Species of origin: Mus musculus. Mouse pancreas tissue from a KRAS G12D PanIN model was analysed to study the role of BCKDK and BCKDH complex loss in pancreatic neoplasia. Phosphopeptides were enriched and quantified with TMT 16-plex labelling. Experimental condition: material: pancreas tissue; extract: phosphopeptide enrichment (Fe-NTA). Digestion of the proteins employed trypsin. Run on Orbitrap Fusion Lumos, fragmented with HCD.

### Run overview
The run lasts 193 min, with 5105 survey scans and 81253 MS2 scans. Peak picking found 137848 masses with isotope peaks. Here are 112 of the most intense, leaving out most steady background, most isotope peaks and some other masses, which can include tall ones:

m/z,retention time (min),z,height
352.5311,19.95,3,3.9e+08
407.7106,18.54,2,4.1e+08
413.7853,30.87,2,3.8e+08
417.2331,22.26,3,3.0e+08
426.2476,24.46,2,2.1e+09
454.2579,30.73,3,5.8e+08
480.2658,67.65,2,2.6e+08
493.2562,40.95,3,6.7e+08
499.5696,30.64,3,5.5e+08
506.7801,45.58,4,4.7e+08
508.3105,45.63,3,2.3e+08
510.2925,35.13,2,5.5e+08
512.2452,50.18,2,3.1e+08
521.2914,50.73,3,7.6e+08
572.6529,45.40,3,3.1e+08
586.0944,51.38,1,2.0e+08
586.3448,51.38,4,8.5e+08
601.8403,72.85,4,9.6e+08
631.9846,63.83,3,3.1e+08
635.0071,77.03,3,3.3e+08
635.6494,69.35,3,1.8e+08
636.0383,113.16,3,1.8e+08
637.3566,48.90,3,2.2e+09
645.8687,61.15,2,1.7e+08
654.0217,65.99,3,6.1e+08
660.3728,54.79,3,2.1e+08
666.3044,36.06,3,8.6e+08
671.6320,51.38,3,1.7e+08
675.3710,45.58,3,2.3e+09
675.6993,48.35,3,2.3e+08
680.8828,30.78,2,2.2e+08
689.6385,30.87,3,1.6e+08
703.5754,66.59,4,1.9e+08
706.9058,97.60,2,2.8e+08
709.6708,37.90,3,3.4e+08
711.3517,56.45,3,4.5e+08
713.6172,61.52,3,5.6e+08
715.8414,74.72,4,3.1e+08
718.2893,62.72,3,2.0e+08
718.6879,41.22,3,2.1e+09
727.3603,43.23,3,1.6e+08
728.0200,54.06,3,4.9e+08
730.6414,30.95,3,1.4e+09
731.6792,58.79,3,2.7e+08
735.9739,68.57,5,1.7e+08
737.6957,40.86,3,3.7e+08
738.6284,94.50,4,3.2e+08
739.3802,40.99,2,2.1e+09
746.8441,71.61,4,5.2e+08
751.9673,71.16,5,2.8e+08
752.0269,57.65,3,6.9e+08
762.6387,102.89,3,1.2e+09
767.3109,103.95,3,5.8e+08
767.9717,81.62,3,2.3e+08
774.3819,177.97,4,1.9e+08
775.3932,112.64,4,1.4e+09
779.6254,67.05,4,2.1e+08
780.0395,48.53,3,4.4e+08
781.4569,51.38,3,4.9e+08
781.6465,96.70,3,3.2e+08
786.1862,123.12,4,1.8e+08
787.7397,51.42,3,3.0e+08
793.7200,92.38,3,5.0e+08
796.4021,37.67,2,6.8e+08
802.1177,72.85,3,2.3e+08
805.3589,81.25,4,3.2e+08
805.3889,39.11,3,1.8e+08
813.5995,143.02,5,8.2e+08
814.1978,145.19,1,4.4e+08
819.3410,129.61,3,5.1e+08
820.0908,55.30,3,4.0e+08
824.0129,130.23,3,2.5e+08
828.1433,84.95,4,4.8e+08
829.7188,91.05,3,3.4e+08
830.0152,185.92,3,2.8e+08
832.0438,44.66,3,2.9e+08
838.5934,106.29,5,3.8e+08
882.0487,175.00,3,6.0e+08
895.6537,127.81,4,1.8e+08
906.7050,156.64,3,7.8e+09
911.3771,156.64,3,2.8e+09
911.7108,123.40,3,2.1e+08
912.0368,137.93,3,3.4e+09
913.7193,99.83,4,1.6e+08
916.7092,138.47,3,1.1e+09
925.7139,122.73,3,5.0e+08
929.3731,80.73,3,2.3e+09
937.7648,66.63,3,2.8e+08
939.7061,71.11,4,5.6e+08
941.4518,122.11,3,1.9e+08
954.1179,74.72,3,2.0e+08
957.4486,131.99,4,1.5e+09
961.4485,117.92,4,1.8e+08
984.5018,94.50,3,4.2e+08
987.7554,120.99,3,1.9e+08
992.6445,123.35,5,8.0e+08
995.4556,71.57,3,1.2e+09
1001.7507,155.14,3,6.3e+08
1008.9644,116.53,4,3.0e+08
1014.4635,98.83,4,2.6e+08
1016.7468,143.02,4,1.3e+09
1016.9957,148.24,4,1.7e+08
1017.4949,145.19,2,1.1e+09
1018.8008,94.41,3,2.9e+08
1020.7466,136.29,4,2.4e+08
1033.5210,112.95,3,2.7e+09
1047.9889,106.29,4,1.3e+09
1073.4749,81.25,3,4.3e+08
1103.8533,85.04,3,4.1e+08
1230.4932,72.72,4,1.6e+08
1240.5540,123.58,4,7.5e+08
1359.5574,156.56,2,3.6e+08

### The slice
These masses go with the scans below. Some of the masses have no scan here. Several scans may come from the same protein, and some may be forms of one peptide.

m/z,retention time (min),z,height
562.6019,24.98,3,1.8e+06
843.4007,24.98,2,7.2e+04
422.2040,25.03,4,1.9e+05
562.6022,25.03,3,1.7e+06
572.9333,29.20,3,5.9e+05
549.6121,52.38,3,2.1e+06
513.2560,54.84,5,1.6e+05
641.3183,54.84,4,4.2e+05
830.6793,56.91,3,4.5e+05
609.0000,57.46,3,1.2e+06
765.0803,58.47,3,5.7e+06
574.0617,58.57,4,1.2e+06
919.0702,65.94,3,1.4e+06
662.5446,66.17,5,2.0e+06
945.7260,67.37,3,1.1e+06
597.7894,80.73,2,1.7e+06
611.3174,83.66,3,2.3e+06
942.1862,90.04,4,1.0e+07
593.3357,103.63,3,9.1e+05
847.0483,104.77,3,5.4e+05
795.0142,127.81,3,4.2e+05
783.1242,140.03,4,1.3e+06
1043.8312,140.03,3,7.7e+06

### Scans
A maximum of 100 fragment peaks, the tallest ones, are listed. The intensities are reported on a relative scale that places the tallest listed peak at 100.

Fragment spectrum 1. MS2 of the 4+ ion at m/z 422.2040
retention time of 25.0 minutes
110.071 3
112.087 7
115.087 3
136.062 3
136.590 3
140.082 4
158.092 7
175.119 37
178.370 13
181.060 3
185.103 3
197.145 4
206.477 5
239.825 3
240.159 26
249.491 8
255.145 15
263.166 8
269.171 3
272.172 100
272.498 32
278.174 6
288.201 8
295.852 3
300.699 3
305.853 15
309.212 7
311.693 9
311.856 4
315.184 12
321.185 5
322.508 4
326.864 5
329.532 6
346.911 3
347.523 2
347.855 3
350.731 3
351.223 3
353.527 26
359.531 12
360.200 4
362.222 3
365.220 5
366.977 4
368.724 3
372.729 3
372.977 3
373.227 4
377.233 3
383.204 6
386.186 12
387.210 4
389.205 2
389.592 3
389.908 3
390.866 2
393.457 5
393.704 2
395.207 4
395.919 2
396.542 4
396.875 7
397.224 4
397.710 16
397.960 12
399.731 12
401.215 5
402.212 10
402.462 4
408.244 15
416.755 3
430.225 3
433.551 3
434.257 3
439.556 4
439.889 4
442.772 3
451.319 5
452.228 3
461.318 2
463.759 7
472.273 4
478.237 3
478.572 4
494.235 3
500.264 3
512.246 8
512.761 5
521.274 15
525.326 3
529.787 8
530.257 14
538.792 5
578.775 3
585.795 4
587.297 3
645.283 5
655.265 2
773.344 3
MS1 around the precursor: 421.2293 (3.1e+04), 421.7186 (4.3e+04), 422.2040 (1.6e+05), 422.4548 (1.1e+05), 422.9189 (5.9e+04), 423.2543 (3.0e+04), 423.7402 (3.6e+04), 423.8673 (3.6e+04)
Assignments: immonium R-NH3 at 112.09; y(2)(2+) at 136.59; y(1)-NH3 at 158.09; y(1) at 175.12; b(2)(3+) at 206.48; b(3)(3+) at 249.49; y(2)-NH3 at 255.15; y(2) at 272.17; b(2)-NH3(2+) at 300.70; b(2)(2+) at 309.21; b(3)-NH3(2+) at 365.22; y(3)-H2O at 383.20; b(6)(3+) at 386.19; precursor-H3PO4(4+) at 397.71; precursor-H3PO4(4+) isotope at 397.96; y(3) at 401.22; b(4)-H3PO4(2+) at 408.24; b(1) at 461.32; b(5)-H3PO4(2+) at 472.27; y(4)-H2O at 512.25; b(6)-H3PO4(2+) at 529.79; y(4) at 530.26; b(6)(2+) at 578.78; y(5) at 645.28; y(6) at 773.34
Sequence: (tmtpro)-RRES(ph)QDEEPR
Estimated confidence: 99%
Competing matches: none in contention
Source protein: Epidermal growth factor receptor kinase substrate 8-like protein 2 (Eps8l2, Q99K30)

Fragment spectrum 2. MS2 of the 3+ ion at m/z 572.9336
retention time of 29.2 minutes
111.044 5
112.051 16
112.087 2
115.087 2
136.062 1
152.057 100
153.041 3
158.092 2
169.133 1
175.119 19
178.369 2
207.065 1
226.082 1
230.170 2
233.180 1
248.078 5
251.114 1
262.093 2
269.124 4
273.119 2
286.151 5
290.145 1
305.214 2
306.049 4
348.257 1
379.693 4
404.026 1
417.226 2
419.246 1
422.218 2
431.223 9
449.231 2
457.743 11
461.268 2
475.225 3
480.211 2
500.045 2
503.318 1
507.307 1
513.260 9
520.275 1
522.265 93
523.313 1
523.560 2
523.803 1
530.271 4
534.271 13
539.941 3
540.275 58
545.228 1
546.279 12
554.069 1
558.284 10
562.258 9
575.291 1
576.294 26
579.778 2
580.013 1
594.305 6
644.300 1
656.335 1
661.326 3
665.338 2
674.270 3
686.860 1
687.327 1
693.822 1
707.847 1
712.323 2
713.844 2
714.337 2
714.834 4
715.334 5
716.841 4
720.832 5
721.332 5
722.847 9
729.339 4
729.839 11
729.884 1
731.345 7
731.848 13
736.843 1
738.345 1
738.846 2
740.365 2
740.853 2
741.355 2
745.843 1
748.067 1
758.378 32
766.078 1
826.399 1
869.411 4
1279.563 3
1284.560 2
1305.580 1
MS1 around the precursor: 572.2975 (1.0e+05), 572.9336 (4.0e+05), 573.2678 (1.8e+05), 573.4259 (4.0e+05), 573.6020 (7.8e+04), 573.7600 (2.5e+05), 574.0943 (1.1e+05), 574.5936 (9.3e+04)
Assignments: immonium R-NH3 at 112.09; y(1)-NH3 at 158.09; y(1) at 175.12; y(2)-NH3 at 273.12; internal-ER at 286.15; y(2) at 290.15; whole tag at 305.21; y(7)(2+) at 379.69; b(5)-H3PO4(2+) at 431.22; y(8)-NH3(2+) at 449.23; y(8)(2+) at 457.74; b(2)-H3PO4 at 461.27; y(4) at 475.23; b(5)(2+) at 480.21; y(9)-H2O(2+) at 513.26; y(9)(2+) at 522.27; precursor-H3PO4(3+) at 540.28; y(5)-NH3 at 545.23; y(5) at 562.26; b(3)-H3PO4 at 576.29; y(10)(2+) at 579.78; y(6)-NH3 at 644.30; y(6) at 661.33; b(10)-H3PO4(2+) at 665.34; b(3) at 674.27; b(11)-H3PO4(2+) at 722.85; y(7)-H2O at 740.37; y(7)-NH3 at 741.36; y(7) at 758.38
Sequence: (tmtpro)-S(ph)SDERPVSGQDR
Estimated confidence: 55%
Competing matches: (tmtpro)-SS(ph)DERPVSGQDR (40%)
Same sequence; the site is what is uncertain.
Source protein: Smad nuclear-interacting protein 1 (Snip1, Q8BIZ6)

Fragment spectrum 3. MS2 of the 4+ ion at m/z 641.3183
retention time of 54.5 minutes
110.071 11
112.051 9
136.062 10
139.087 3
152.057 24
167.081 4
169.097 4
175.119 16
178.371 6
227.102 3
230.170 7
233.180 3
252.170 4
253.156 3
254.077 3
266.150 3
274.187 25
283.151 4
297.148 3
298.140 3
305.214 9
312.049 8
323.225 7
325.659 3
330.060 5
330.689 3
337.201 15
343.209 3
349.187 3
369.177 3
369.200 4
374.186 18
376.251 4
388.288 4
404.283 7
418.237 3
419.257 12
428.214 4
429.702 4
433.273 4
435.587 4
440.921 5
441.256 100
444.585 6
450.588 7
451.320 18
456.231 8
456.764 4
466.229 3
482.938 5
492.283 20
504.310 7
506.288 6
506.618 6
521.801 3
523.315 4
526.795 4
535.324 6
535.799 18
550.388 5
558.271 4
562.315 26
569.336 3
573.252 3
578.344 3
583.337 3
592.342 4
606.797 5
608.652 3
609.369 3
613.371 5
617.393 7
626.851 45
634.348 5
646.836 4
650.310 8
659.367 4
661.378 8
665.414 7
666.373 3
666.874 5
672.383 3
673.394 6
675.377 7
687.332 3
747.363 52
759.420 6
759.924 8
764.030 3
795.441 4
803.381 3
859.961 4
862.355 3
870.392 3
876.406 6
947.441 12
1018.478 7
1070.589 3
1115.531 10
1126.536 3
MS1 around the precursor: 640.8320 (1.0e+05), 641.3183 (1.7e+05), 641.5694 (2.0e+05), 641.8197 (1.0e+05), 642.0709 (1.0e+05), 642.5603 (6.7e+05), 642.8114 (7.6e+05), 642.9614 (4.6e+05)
Assignments: immonium H at 110.07; y(1) at 175.12; internal-PPA at 266.15; y(5)(2+) at 297.15; internal-AEP at 298.14; whole tag at 305.21; y(6)(2+) at 325.66; b(3)(2+) at 337.20; internal-PAAE at 369.18; y(3) at 369.20; y(7)(2+) at 374.19; y(8)-H2O(2+) at 429.70; y(4) at 456.23; b(6)(2+) at 456.76; internal-PPAAE at 466.23; b(7)(2+) at 492.28; b(8)-H2O(2+) at 526.80; b(8)(2+) at 535.80; y(11)(2+) at 558.27; internal-PGHSGH at 573.25; b(9)-H2O(2+) at 583.34; b(9)(2+) at 592.34; y(12)(2+) at 606.80; b(10)-H3PO4(2+) at 626.85; y(6) at 650.31; b(3) at 673.39; b(11)-H3PO4(2+) at 675.38; y(7) at 747.36; b(13)-H3PO4(2+) at 759.42; b(13)-H3PO4(2+) isotope at 759.92; y(8) at 876.41; y(9) at 947.44; y(10) at 1018.48; b(8) at 1070.59; y(11) at 1115.53
Sequence: (tmtpro)-RPDAPAASLS(ph)PPAAEPGHSGHR
Estimated confidence: 98%
Competing matches: none in contention
Source protein: Smad nuclear-interacting protein 1 (Snip1, Q8BIZ6)

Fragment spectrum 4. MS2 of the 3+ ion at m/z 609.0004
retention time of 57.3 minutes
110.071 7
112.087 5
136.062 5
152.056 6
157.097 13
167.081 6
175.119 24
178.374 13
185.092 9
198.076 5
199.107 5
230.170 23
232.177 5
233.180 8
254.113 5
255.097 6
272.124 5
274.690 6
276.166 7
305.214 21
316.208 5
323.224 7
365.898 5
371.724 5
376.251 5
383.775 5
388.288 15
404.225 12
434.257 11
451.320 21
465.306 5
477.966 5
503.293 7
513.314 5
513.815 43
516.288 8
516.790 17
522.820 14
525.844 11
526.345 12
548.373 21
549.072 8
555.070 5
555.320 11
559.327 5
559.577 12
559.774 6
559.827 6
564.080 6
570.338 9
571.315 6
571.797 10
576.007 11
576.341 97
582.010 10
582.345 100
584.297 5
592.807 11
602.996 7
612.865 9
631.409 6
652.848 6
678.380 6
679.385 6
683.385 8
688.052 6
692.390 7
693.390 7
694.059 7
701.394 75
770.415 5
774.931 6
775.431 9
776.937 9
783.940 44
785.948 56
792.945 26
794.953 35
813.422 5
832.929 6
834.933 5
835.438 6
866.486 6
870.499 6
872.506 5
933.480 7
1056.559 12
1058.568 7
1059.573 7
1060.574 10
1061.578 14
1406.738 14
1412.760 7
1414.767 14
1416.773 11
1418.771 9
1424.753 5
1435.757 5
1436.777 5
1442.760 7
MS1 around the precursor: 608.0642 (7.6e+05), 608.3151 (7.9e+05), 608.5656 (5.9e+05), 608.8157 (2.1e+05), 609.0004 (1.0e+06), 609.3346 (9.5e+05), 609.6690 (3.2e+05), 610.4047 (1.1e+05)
Assignments: immonium R-NH3 at 112.09; y(1) at 175.12; y(2) at 276.17; whole tag at 305.21; y(3) at 404.23; y(4) at 503.29; b(4)-H3PO4(2+) at 513.82; precursor-H3PO4(3+) at 576.34; precursor-H2O(3+) at 603.00; b(6)-H3PO4(2+) at 612.87; b(6)-H2O(2+) at 652.85; y(6)-H2O at 683.39; y(6) at 701.39; y(7)-H3PO4 at 770.42; y(8)-H3PO4 at 933.48
Sequence: (tmtpro)-GK(tmtpro)YS(ph)PTVQTR
Estimated confidence: 98%
Competing matches: none in contention
Source protein: Periplakin (Ppl, Q9R269)

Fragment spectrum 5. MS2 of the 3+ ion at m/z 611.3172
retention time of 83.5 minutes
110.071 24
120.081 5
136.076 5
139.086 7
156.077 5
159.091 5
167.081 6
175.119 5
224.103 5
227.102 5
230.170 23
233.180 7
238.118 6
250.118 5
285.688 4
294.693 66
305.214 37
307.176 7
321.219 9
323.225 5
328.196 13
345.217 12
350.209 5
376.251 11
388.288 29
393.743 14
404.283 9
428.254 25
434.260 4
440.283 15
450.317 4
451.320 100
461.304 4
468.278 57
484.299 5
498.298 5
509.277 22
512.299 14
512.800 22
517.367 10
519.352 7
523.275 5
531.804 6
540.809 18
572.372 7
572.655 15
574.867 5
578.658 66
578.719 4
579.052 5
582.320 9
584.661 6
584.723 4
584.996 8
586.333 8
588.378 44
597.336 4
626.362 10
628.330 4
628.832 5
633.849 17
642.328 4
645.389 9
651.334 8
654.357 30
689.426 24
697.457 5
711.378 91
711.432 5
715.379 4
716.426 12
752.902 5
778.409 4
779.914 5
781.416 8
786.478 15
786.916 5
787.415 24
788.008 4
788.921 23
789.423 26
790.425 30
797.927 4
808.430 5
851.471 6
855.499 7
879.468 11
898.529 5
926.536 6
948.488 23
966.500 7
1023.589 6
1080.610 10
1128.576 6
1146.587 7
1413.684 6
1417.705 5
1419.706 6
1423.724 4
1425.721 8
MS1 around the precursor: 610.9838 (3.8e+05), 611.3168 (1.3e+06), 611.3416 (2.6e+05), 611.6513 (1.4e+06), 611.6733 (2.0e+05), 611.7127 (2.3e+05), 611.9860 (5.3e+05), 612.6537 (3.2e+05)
Assignments: immonium H at 110.07; immonium Y at 136.08; immonium W at 159.09; y(2)(2+) at 294.69; whole tag at 305.21; y(3)(2+) at 345.22; y(4)(2+) at 393.74; y(5)-H3PO4(2+) at 428.25; a(1) at 440.28; y(1) at 451.32; b(1) at 468.28; y(7)-H3PO4(2+) at 512.30; y(8)-H3PO4(2+) at 540.81; precursor-H3PO4(3+) at 578.66; y(2) at 588.38; a(2) at 626.36; y(9)-H3PO4(2+) at 633.85; b(9)-H3PO4(2+) at 642.33; b(2) at 654.36; y(3) at 689.43; b(3) at 711.38; y(4) at 786.48; b(4)-H2O at 790.43; b(4) at 808.43; a(5) at 851.47; y(5)-H3PO4 at 855.50; b(5) at 879.47; y(6)-H3PO4 at 926.54; b(6)-H3PO4 at 948.49; y(7)-H3PO4 at 1023.59; y(8)-H3PO4 at 1080.61; b(8)-H3PO4 at 1146.59
Sequence: (tmtpro)-YWGPAS(ph)PTHK(tmtpro)
Estimated confidence: 99%
Competing matches: none in contention
Source protein: Epidermal growth factor receptor kinase substrate 8-like protein 2 (Eps8l2, Q99K30)

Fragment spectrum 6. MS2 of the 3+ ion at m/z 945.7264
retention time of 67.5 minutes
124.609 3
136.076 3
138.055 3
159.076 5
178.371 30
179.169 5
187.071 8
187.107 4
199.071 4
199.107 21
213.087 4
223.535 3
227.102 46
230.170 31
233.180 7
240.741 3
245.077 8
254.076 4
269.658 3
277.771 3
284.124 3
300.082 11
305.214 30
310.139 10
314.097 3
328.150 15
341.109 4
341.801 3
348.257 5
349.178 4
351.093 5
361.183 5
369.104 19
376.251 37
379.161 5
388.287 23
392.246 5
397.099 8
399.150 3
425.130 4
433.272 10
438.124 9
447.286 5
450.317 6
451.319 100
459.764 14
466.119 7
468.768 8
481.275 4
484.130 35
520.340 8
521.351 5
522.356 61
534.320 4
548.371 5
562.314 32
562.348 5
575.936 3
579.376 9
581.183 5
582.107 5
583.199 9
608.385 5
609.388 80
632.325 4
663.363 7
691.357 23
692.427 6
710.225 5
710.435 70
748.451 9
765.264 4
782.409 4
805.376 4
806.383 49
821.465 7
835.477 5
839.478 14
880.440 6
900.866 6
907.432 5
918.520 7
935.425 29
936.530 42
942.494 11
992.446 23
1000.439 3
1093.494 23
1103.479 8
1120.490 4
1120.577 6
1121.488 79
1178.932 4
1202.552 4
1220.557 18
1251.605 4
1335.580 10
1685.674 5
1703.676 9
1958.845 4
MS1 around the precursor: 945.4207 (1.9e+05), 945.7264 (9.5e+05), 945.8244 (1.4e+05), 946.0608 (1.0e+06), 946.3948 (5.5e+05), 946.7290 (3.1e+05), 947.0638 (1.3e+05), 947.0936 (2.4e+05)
Assignments: internal-SA at 159.08; internal-GE at 187.07; internal-PE-CO at 199.11; internal-DP at 213.09; internal-PE at 227.10; internal-ED at 245.08; whole tag at 305.21; internal-PET-H2O at 310.14; internal-PET at 328.15; a(1) at 348.26; b(1) at 376.25; b(2) at 433.27; y(1) at 451.32; y(6)-H2O(2+) at 459.76; y(6)(2+) at 468.77; y(2) at 522.36; a(3) at 534.32; b(3) at 562.31; y(3) at 609.39; a(4) at 663.36; b(4) at 691.36; y(4)-H2O at 692.43; y(4) at 710.44; b(5) at 806.38; y(5)-H2O at 821.47; y(5) at 839.48; a(6) at 907.43; y(6)-H2O at 918.52; b(6) at 935.43; y(6) at 936.53; b(7) at 992.45; a(8) at 1093.49; b(8)-H2O at 1103.48; y(8)-H3PO4 at 1120.58; b(8) at 1121.49; b(9)-H2O at 1202.55; b(9) at 1220.56; b(10) at 1335.58
Sequence: (tmtpro)-AGEEDEGEVDS(ph)DS(ph)DPETSAK(tmtpro)
Estimated confidence: 99%
Competing matches: none in contention
Source protein: Neuroblastoma amplified sequence (Nbas, E9Q411)

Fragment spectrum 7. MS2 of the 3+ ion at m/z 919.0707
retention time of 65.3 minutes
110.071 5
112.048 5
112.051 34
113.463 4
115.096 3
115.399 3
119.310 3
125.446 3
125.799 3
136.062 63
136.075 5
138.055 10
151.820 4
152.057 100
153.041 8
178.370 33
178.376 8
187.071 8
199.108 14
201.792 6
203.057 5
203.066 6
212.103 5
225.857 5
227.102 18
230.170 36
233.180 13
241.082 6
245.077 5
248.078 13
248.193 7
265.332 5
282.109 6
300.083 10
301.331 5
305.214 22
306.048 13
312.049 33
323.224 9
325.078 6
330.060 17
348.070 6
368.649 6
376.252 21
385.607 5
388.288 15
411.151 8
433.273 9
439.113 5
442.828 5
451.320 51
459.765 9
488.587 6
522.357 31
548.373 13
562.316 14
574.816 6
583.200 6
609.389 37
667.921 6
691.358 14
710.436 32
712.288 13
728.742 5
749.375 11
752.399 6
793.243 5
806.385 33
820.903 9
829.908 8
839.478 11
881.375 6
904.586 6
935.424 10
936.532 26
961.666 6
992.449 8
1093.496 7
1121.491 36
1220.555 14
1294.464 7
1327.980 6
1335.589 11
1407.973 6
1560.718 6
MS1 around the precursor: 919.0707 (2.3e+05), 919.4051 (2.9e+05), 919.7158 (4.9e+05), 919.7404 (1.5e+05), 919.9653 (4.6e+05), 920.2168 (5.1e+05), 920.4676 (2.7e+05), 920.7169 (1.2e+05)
Relative to scan 6, the neutral mass is about 79.97 Da lighter. Recurring here: that scan's b(9), b(10), y(1), y(2), y(3), y(4), y(5) and y(6).
Assignments: whole tag at 305.21; b(1) at 376.25; b(2) at 433.27; y(1) at 451.32; y(6)-H2O(2+) at 459.77; y(2) at 522.36; b(3) at 562.32; y(3) at 609.39; b(4) at 691.36; y(4) at 710.44; b(5) at 806.39; y(5) at 839.48; b(6) at 935.42; y(6) at 936.53; b(7) at 992.45; a(8) at 1093.50; b(8) at 1121.49; b(9) at 1220.56; b(10) at 1335.59
Sequence: (tmtpro)-AGEEDEGEVDSDS(ph)DPETSAK(tmtpro)
Estimated confidence: 50%
Competing matches: (tmtpro)-AGEEDEGEVDS(ph)DSDPETSAK(tmtpro) (45%)
Same sequence; the site is what is uncertain.
Source protein: Neuroblastoma amplified sequence (Nbas, E9Q411)

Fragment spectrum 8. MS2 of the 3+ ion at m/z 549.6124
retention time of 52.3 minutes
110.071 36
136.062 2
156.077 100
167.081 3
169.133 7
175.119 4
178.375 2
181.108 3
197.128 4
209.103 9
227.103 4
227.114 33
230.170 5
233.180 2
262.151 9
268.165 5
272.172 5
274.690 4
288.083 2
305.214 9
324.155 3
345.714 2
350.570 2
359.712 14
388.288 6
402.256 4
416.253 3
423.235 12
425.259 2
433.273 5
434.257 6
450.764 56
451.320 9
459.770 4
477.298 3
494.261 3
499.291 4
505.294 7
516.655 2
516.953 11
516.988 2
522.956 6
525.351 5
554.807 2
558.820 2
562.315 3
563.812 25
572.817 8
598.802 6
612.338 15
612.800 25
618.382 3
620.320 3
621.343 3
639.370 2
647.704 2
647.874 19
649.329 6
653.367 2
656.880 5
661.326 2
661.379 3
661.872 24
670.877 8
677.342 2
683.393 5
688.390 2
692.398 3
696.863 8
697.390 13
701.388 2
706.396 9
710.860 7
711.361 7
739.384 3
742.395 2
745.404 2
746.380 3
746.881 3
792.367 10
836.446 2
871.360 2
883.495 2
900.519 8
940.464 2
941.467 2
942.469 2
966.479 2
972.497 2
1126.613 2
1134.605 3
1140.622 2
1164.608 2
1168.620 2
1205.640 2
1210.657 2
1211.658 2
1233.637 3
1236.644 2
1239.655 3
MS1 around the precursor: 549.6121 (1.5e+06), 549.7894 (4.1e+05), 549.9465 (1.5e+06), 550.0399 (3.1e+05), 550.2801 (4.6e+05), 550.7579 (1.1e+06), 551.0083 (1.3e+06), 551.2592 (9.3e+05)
Assignments: immonium H at 110.07; y(1) at 156.08; internal-PV-CO at 169.13; internal-PV at 197.13; y(2)-H2O at 209.10; internal-PE at 227.10; y(2) at 227.11; internal-PVA at 268.17; whole tag at 305.21; internal-PEP at 324.16; b(3)(2+) at 359.71; b(4)(2+) at 416.25; y(4) at 423.24; b(1) at 433.27; b(5)-H3PO4(2+) at 450.76; internal-PEPVA at 494.26; b(6)-H3PO4(2+) at 499.29; precursor-H3PO4(3+) at 516.95; b(2) at 562.32; b(7)-H3PO4(2+) at 563.81; b(8)-H3PO4(2+) at 612.34; b(7)(2+) at 612.80; y(6) at 649.33; b(8)(2+) at 661.33; b(9)-H3PO4(2+) at 661.87; b(10)-H3PO4(2+) at 697.39; b(3)-NH3 at 701.39; b(9)(2+) at 710.86; b(9)(2+) isotope at 711.36; b(10)(2+) at 746.38; b(10)(2+) isotope at 746.88; b(5)-H3PO4 at 900.52; b(7)-H3PO4 at 1126.61
Sequence: (tmtpro)-QERLS(ph)PEPVAH
Estimated confidence: 99%
Competing matches: none in contention
Source protein: Smad nuclear-interacting protein 1 (Snip1, Q8BIZ6)

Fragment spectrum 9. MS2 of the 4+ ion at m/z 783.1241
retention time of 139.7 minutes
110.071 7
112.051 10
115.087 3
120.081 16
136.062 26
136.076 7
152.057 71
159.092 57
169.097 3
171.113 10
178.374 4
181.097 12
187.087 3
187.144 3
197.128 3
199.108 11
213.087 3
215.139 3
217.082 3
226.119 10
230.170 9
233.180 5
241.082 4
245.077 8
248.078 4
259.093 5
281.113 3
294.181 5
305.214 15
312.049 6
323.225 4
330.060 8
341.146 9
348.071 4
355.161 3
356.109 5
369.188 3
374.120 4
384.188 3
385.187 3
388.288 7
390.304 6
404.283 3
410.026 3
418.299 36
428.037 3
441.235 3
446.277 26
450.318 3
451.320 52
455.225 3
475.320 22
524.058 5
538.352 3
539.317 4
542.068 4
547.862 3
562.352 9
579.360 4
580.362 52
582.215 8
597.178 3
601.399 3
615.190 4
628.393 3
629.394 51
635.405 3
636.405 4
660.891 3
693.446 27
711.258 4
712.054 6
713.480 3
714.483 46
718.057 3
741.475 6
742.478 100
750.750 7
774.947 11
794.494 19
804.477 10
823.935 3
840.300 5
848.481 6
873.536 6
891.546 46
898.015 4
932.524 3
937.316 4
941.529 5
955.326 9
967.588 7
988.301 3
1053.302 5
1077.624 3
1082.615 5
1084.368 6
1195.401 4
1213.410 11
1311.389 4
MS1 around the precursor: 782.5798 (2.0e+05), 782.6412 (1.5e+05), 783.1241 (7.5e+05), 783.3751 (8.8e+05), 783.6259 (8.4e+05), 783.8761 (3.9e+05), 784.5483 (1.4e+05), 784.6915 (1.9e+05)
Assignments: immonium W at 159.09; internal-GL at 171.11; internal-PT-H2O at 181.10; internal-TL-CO at 187.14; internal-TL-H2O at 197.13; internal-PT at 199.11; internal-TL at 215.14; internal-DE-CO at 217.08; internal-PQ at 226.12; internal-EE-H2O at 241.08; internal-DE at 245.08; internal-EE at 259.09; whole tag at 305.21; internal-PQD at 341.15; internal-DEE-H2O at 356.11; internal-DEE at 374.12; internal-WPT at 385.19; a(1) at 390.30; b(1) at 418.30; internal-PTLE at 441.24; y(5)(2+) at 446.28; y(1) at 451.32; b(2) at 475.32; y(6)(2+) at 539.32; y(2)-H2O at 562.35; y(2) at 580.36; a(4) at 601.40; b(4) at 629.39; y(3) at 693.45; a(5) at 714.48; b(5) at 742.48; y(4) at 794.49; y(5)-H2O at 873.54; y(5) at 891.55; b(7) at 967.59; y(6) at 1077.62; b(8) at 1082.62
Sequence: (tmtpro)-LGPGLPQDGS(ph)DEEDEEWPTLEK(tmtpro)
Estimated confidence: 99%
Competing matches: none in contention
Source protein: Bystin (Bysl, O54825)

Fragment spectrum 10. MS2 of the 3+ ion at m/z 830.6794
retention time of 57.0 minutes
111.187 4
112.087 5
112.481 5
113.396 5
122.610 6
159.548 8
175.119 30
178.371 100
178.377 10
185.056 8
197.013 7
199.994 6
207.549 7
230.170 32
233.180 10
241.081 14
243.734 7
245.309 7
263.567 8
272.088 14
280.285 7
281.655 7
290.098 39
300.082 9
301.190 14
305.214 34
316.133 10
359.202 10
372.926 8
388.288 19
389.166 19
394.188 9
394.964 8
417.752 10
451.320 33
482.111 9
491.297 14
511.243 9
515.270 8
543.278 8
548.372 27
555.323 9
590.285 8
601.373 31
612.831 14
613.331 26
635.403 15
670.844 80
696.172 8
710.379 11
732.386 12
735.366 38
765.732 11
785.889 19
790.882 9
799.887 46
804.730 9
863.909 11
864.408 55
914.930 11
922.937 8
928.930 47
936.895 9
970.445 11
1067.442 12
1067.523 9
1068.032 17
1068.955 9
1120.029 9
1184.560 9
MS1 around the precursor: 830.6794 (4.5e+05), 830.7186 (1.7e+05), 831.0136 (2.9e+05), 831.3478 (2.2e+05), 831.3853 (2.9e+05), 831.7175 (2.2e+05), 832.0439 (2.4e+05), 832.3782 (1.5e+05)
Assignments: y(3)-H3PO4 at 290.10; whole tag at 305.21; y(4)-H3PO4 at 389.17; b(3)(2+) at 491.30; b(5)(2+) at 613.33; b(6)(2+) at 670.84; b(7)(2+) at 735.37; b(8)-H2O(2+) at 790.88; b(8)(2+) at 799.89; b(9)(2+) at 864.41; b(10)(2+) at 928.93
Sequence: (tmtpro)-K(tmtpro)EDEDDEEEEM(ox)VS(ph)DS
Estimated confidence: 95%
Competing matches: none in contention
Source protein: Smad nuclear-interacting protein 1 (Snip1, Q8BIZ6)

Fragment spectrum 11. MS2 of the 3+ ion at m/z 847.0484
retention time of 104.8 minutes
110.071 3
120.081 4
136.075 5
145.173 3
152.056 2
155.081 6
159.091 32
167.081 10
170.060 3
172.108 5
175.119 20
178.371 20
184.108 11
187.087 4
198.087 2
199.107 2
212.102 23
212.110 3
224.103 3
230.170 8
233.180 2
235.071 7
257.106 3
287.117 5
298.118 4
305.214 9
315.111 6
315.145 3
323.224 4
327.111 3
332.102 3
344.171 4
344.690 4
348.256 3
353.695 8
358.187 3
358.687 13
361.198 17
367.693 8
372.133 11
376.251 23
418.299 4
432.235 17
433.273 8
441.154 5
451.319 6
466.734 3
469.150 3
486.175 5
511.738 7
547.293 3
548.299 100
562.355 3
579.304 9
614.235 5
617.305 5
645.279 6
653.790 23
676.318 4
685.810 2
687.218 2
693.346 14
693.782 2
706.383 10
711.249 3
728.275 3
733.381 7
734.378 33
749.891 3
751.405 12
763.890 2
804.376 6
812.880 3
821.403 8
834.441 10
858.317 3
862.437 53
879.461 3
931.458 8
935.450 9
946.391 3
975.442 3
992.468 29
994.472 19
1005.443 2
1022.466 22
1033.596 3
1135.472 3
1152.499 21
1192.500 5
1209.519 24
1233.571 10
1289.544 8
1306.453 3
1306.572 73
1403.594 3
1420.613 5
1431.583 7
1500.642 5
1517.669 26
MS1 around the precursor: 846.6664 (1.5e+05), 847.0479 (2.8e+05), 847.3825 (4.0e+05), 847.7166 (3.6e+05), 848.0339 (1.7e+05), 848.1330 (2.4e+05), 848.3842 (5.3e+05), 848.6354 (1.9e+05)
Assignments: immonium F at 120.08; internal-PG at 155.08; immonium W at 159.09; y(1) at 175.12; internal-PN-CO at 184.11; internal-PN at 212.10; whole tag at 305.21; internal-PGC(cam) at 315.11; internal-WQ at 315.15; internal-C(cam)GN at 332.10; y(2)-NH3 at 344.17; a(1) at 348.26; y(2) at 361.20; internal-C(cam)PN at 372.13; b(1) at 376.25; y(3) at 432.24; b(2) at 433.27; internal-PGC(cam)GN at 486.18; b(3) at 548.30; y(4) at 579.30; internal-PGC(cam)GNQ at 614.24; y(11)-NH3(2+) at 645.28; y(11)(2+) at 653.79; y(5)-NH3 at 676.32; y(5) at 693.35; a(4) at 706.38; b(4) at 734.38; y(6)-NH3 at 804.38; y(6) at 821.40; a(5) at 834.44; b(5) at 862.44; y(7) at 935.45; y(8)-NH3 at 975.44; y(8) at 992.47; a(6) at 994.47; b(6)-NH3 at 1005.44; b(6) at 1022.47; y(9)-NH3 at 1135.47; y(9) at 1152.50; y(10)-NH3 at 1192.50; y(10) at 1209.52; b(8) at 1233.57; y(11)-NH3 at 1289.54; y(11) at 1306.57; y(12)-NH3 at 1403.59; y(12) at 1420.61; y(13)-NH3 at 1500.64; y(13) at 1517.67
Sequence: (tmtpro)-AGDWQC(cam)PNPGC(cam)GNQNFAWR
Estimated confidence: 99%
Competing matches: none in contention
Source protein: RNA-binding protein EWS (Ewsr1, Q61545)

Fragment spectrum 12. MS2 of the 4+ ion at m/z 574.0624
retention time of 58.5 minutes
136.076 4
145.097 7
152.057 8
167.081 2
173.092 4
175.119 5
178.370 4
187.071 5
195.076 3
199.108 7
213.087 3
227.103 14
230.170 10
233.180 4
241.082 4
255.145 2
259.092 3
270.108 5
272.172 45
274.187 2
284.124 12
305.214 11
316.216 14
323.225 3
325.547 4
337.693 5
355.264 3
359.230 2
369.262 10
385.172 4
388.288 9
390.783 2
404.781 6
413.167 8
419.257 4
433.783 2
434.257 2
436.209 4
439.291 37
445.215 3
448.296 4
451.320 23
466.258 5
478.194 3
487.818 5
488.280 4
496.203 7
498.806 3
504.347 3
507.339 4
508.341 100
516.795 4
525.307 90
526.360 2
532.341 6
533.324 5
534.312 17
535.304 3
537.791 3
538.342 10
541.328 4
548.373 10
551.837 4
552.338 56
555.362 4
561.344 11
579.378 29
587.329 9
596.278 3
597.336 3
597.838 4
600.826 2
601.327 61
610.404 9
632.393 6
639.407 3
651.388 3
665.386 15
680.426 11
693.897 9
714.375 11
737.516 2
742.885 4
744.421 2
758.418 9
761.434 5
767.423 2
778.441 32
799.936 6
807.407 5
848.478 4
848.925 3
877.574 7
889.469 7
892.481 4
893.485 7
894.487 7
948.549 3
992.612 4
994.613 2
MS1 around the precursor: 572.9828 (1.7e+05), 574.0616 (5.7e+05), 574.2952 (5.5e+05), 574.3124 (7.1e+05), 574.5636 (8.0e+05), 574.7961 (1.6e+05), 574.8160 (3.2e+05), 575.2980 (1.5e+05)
Assignments: internal-TA-CO at 145.10; internal-TA at 173.09; internal-EG at 187.07; internal-PE-CO at 199.11; internal-PE at 227.10; internal-PEG at 284.12; whole tag at 305.21; b(1)(2+) at 369.26; b(2)(2+) at 404.78; internal-EPEG at 413.17; b(3)-H3PO4(2+) at 439.29; y(1) at 451.32; b(4)-H3PO4(2+) at 487.82; b(3)(2+) at 488.28; y(2) at 508.34; y(8)-H2O(2+) at 537.79; b(5)-H3PO4(2+) at 552.34; y(3) at 579.38; b(5)(2+) at 601.33; b(7)-H3PO4(2+) at 665.39; y(4) at 680.43; b(8)-H3PO4(2+) at 693.90; b(7)(2+) at 714.38; b(1) at 737.52; b(8)(2+) at 742.89; b(9)-H3PO4(2+) at 758.42; b(9)(2+) at 807.41; y(6)-H2O at 848.48; b(10)-H2O(2+) at 848.93; b(3)-H3PO4 at 877.57
Sequence: (tmtpro)-K(tmtpro)AS(ph)PEPEGETAGK(tmtpro)
Estimated confidence: 99%
Competing matches: none in contention
Source protein: Interferon regulatory factor 2-binding protein 1 (Irf2bp1, Q8R3Y8)

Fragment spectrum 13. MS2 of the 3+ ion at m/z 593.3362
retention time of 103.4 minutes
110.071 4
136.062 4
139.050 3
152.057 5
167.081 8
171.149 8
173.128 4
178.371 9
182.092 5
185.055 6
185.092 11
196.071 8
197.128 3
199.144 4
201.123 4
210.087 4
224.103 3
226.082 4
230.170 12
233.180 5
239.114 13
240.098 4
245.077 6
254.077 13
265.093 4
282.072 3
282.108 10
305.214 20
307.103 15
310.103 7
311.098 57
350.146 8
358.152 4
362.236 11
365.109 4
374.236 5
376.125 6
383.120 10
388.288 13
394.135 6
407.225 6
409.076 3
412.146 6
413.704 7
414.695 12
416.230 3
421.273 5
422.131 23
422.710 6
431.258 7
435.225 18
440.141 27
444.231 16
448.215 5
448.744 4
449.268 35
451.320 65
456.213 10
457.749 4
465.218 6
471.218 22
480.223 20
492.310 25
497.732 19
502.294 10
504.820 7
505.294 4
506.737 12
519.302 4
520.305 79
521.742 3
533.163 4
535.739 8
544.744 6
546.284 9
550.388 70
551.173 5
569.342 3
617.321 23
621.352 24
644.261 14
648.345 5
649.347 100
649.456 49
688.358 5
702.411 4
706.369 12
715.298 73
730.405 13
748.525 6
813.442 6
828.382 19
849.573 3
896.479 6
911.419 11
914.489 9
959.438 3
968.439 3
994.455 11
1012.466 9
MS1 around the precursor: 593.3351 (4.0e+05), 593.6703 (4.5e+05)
Assignments: whole tag at 305.21; b(2)-H3PO4 at 431.26; y(1) at 451.32; b(3)-H3PO4 at 546.28; y(2) at 550.39; b(4)-H3PO4 at 617.32; b(3) at 644.26; y(3) at 649.46; b(4) at 715.30; b(5)-H3PO4 at 730.41; y(4) at 748.53; b(5) at 828.38; y(5) at 849.57; b(6)-H2O at 911.42; b(7)-H2O at 1012.47
Sequence: (tmtpro)-S(ph)GDALTTVVVK(tmtpro)
Estimated confidence: 99%
Competing matches: none in contention
Source protein: Smad nuclear-interacting protein 1 (Snip1, Q8BIZ6)

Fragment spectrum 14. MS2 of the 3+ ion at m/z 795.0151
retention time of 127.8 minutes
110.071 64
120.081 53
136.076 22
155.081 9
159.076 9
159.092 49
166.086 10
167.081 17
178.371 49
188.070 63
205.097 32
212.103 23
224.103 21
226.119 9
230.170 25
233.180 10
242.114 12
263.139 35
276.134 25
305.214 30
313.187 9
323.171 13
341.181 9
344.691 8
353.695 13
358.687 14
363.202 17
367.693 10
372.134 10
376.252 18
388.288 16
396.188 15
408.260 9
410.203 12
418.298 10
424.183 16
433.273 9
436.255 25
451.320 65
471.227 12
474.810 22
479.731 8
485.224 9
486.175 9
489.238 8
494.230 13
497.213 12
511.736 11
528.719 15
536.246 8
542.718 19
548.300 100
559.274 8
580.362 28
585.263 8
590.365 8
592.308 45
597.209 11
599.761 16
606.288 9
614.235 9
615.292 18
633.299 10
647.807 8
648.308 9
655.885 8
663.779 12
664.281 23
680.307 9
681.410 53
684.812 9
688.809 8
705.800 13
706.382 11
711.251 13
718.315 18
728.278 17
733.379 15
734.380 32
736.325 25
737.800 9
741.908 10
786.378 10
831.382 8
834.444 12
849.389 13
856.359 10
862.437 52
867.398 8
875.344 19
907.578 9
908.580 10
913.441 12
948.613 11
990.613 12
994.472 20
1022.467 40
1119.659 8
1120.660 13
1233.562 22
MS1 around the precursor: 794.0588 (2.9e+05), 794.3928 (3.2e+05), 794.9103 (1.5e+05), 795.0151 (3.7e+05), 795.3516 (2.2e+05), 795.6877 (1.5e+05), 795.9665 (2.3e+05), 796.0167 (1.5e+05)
Relative to scan 11, this peptide measures about 156.10 Da lighter. The peaks in common include scan 11's b(1), b(2), b(3), b(4), b(5), b(6) and b(8). Moved by the same mass: that scan's y(2) to 205.10 (y(1) here), y(3) to 276.13 (y(2) here).
Assignments: immonium F at 120.08; immonium W at 159.09; y(1) at 205.10; y(2) at 276.13; whole tag at 305.21; internal-C(cam)PN at 372.13; b(1) at 376.25; b(2) at 433.27; internal-PGC(cam)GN at 486.18; b(3) at 548.30; internal-PGC(cam)GNQ at 614.24; a(4) at 706.38; b(4) at 734.38; a(5) at 834.44; b(5) at 862.44; a(6) at 994.47; b(6) at 1022.47; b(8) at 1233.56
Sequence: (tmtpro)-AGDWQC(cam)PNPGC(cam)GNQNFAW
Estimated confidence: 99%
Competing matches: none in contention
Source protein: RNA-binding protein EWS (Ewsr1, Q61545)

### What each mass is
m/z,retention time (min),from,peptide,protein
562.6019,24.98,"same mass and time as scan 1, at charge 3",(tmtpro)-RRES(ph)QDEEPR,Eps8l2
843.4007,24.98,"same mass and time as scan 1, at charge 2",(tmtpro)-RRES(ph)QDEEPR,Eps8l2
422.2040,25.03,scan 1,(tmtpro)-RRES(ph)QDEEPR,Eps8l2
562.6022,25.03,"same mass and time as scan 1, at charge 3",(tmtpro)-RRES(ph)QDEEPR,Eps8l2
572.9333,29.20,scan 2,(tmtpro)-S(ph)SDERPVSGQDR (site uncertain),Snip1
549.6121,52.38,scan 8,(tmtpro)-QERLS(ph)PEPVAH,Snip1
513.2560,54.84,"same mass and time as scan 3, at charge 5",(tmtpro)-RPDAPAASLS(ph)PPAAEPGHSGHR,Snip1
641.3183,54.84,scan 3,(tmtpro)-RPDAPAASLS(ph)PPAAEPGHSGHR,Snip1
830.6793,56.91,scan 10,(tmtpro)-K(tmtpro)EDEDDEEEEM(ox)VS(ph)DS,Snip1
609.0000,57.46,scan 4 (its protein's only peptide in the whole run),(tmtpro)-GK(tmtpro)YS(ph)PTVQTR,Ppl (rests on one peptide)
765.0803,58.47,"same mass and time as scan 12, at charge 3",(tmtpro)-K(tmtpro)AS(ph)PEPEGETAGK(tmtpro),Irf2bp1
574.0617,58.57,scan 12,(tmtpro)-K(tmtpro)AS(ph)PEPEGETAGK(tmtpro),Irf2bp1
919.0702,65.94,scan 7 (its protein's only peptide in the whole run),(tmtpro)-AGEEDEGEVDSDS(ph)DPETSAK(tmtpro) (site uncertain),Nbas (rests on one peptide)
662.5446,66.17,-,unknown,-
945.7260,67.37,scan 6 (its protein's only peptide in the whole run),(tmtpro)-AGEEDEGEVDS(ph)DS(ph)DPETSAK(tmtpro),Nbas (rests on one peptide)
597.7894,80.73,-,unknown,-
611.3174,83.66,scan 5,(tmtpro)-YWGPAS(ph)PTHK(tmtpro),Eps8l2
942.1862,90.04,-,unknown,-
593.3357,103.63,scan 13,(tmtpro)-S(ph)GDALTTVVVK(tmtpro),Snip1
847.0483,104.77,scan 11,(tmtpro)-AGDWQC(cam)PNPGC(cam)GNQNFAWR,Ewsr1
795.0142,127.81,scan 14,(tmtpro)-AGDWQC(cam)PNPGC(cam)GNQNFAW,Ewsr1
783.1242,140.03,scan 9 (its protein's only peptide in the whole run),(tmtpro)-LGPGLPQDGS(ph)DEEDEEWPTLEK(tmtpro),Bysl (rests on one peptide)
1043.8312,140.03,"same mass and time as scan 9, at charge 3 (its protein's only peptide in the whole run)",(tmtpro)-LGPGLPQDGS(ph)DEEDEEWPTLEK(tmtpro),Bysl (rests on one peptide)

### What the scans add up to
- Scans 1 and 5: 2 peptides of Epidermal growth factor receptor kinase substrate 8-like protein 2 (Eps8l2, Q99K30). These scans cover residues 239-248 and 568-577 of its 729 residues.
- Scans 2, 3, 8, 10 and 13: 5 peptides of Smad nuclear-interacting protein 1 (Snip1, Q8BIZ6). These scans cover residues 18-39, 41-62, 144-155 and 369-383 of its 383 residues.
- Scans 11 and 14: 2 peptides of RNA-binding protein EWS (Ewsr1, Q61545). These scans cover residues 518-536 of its 655 residues.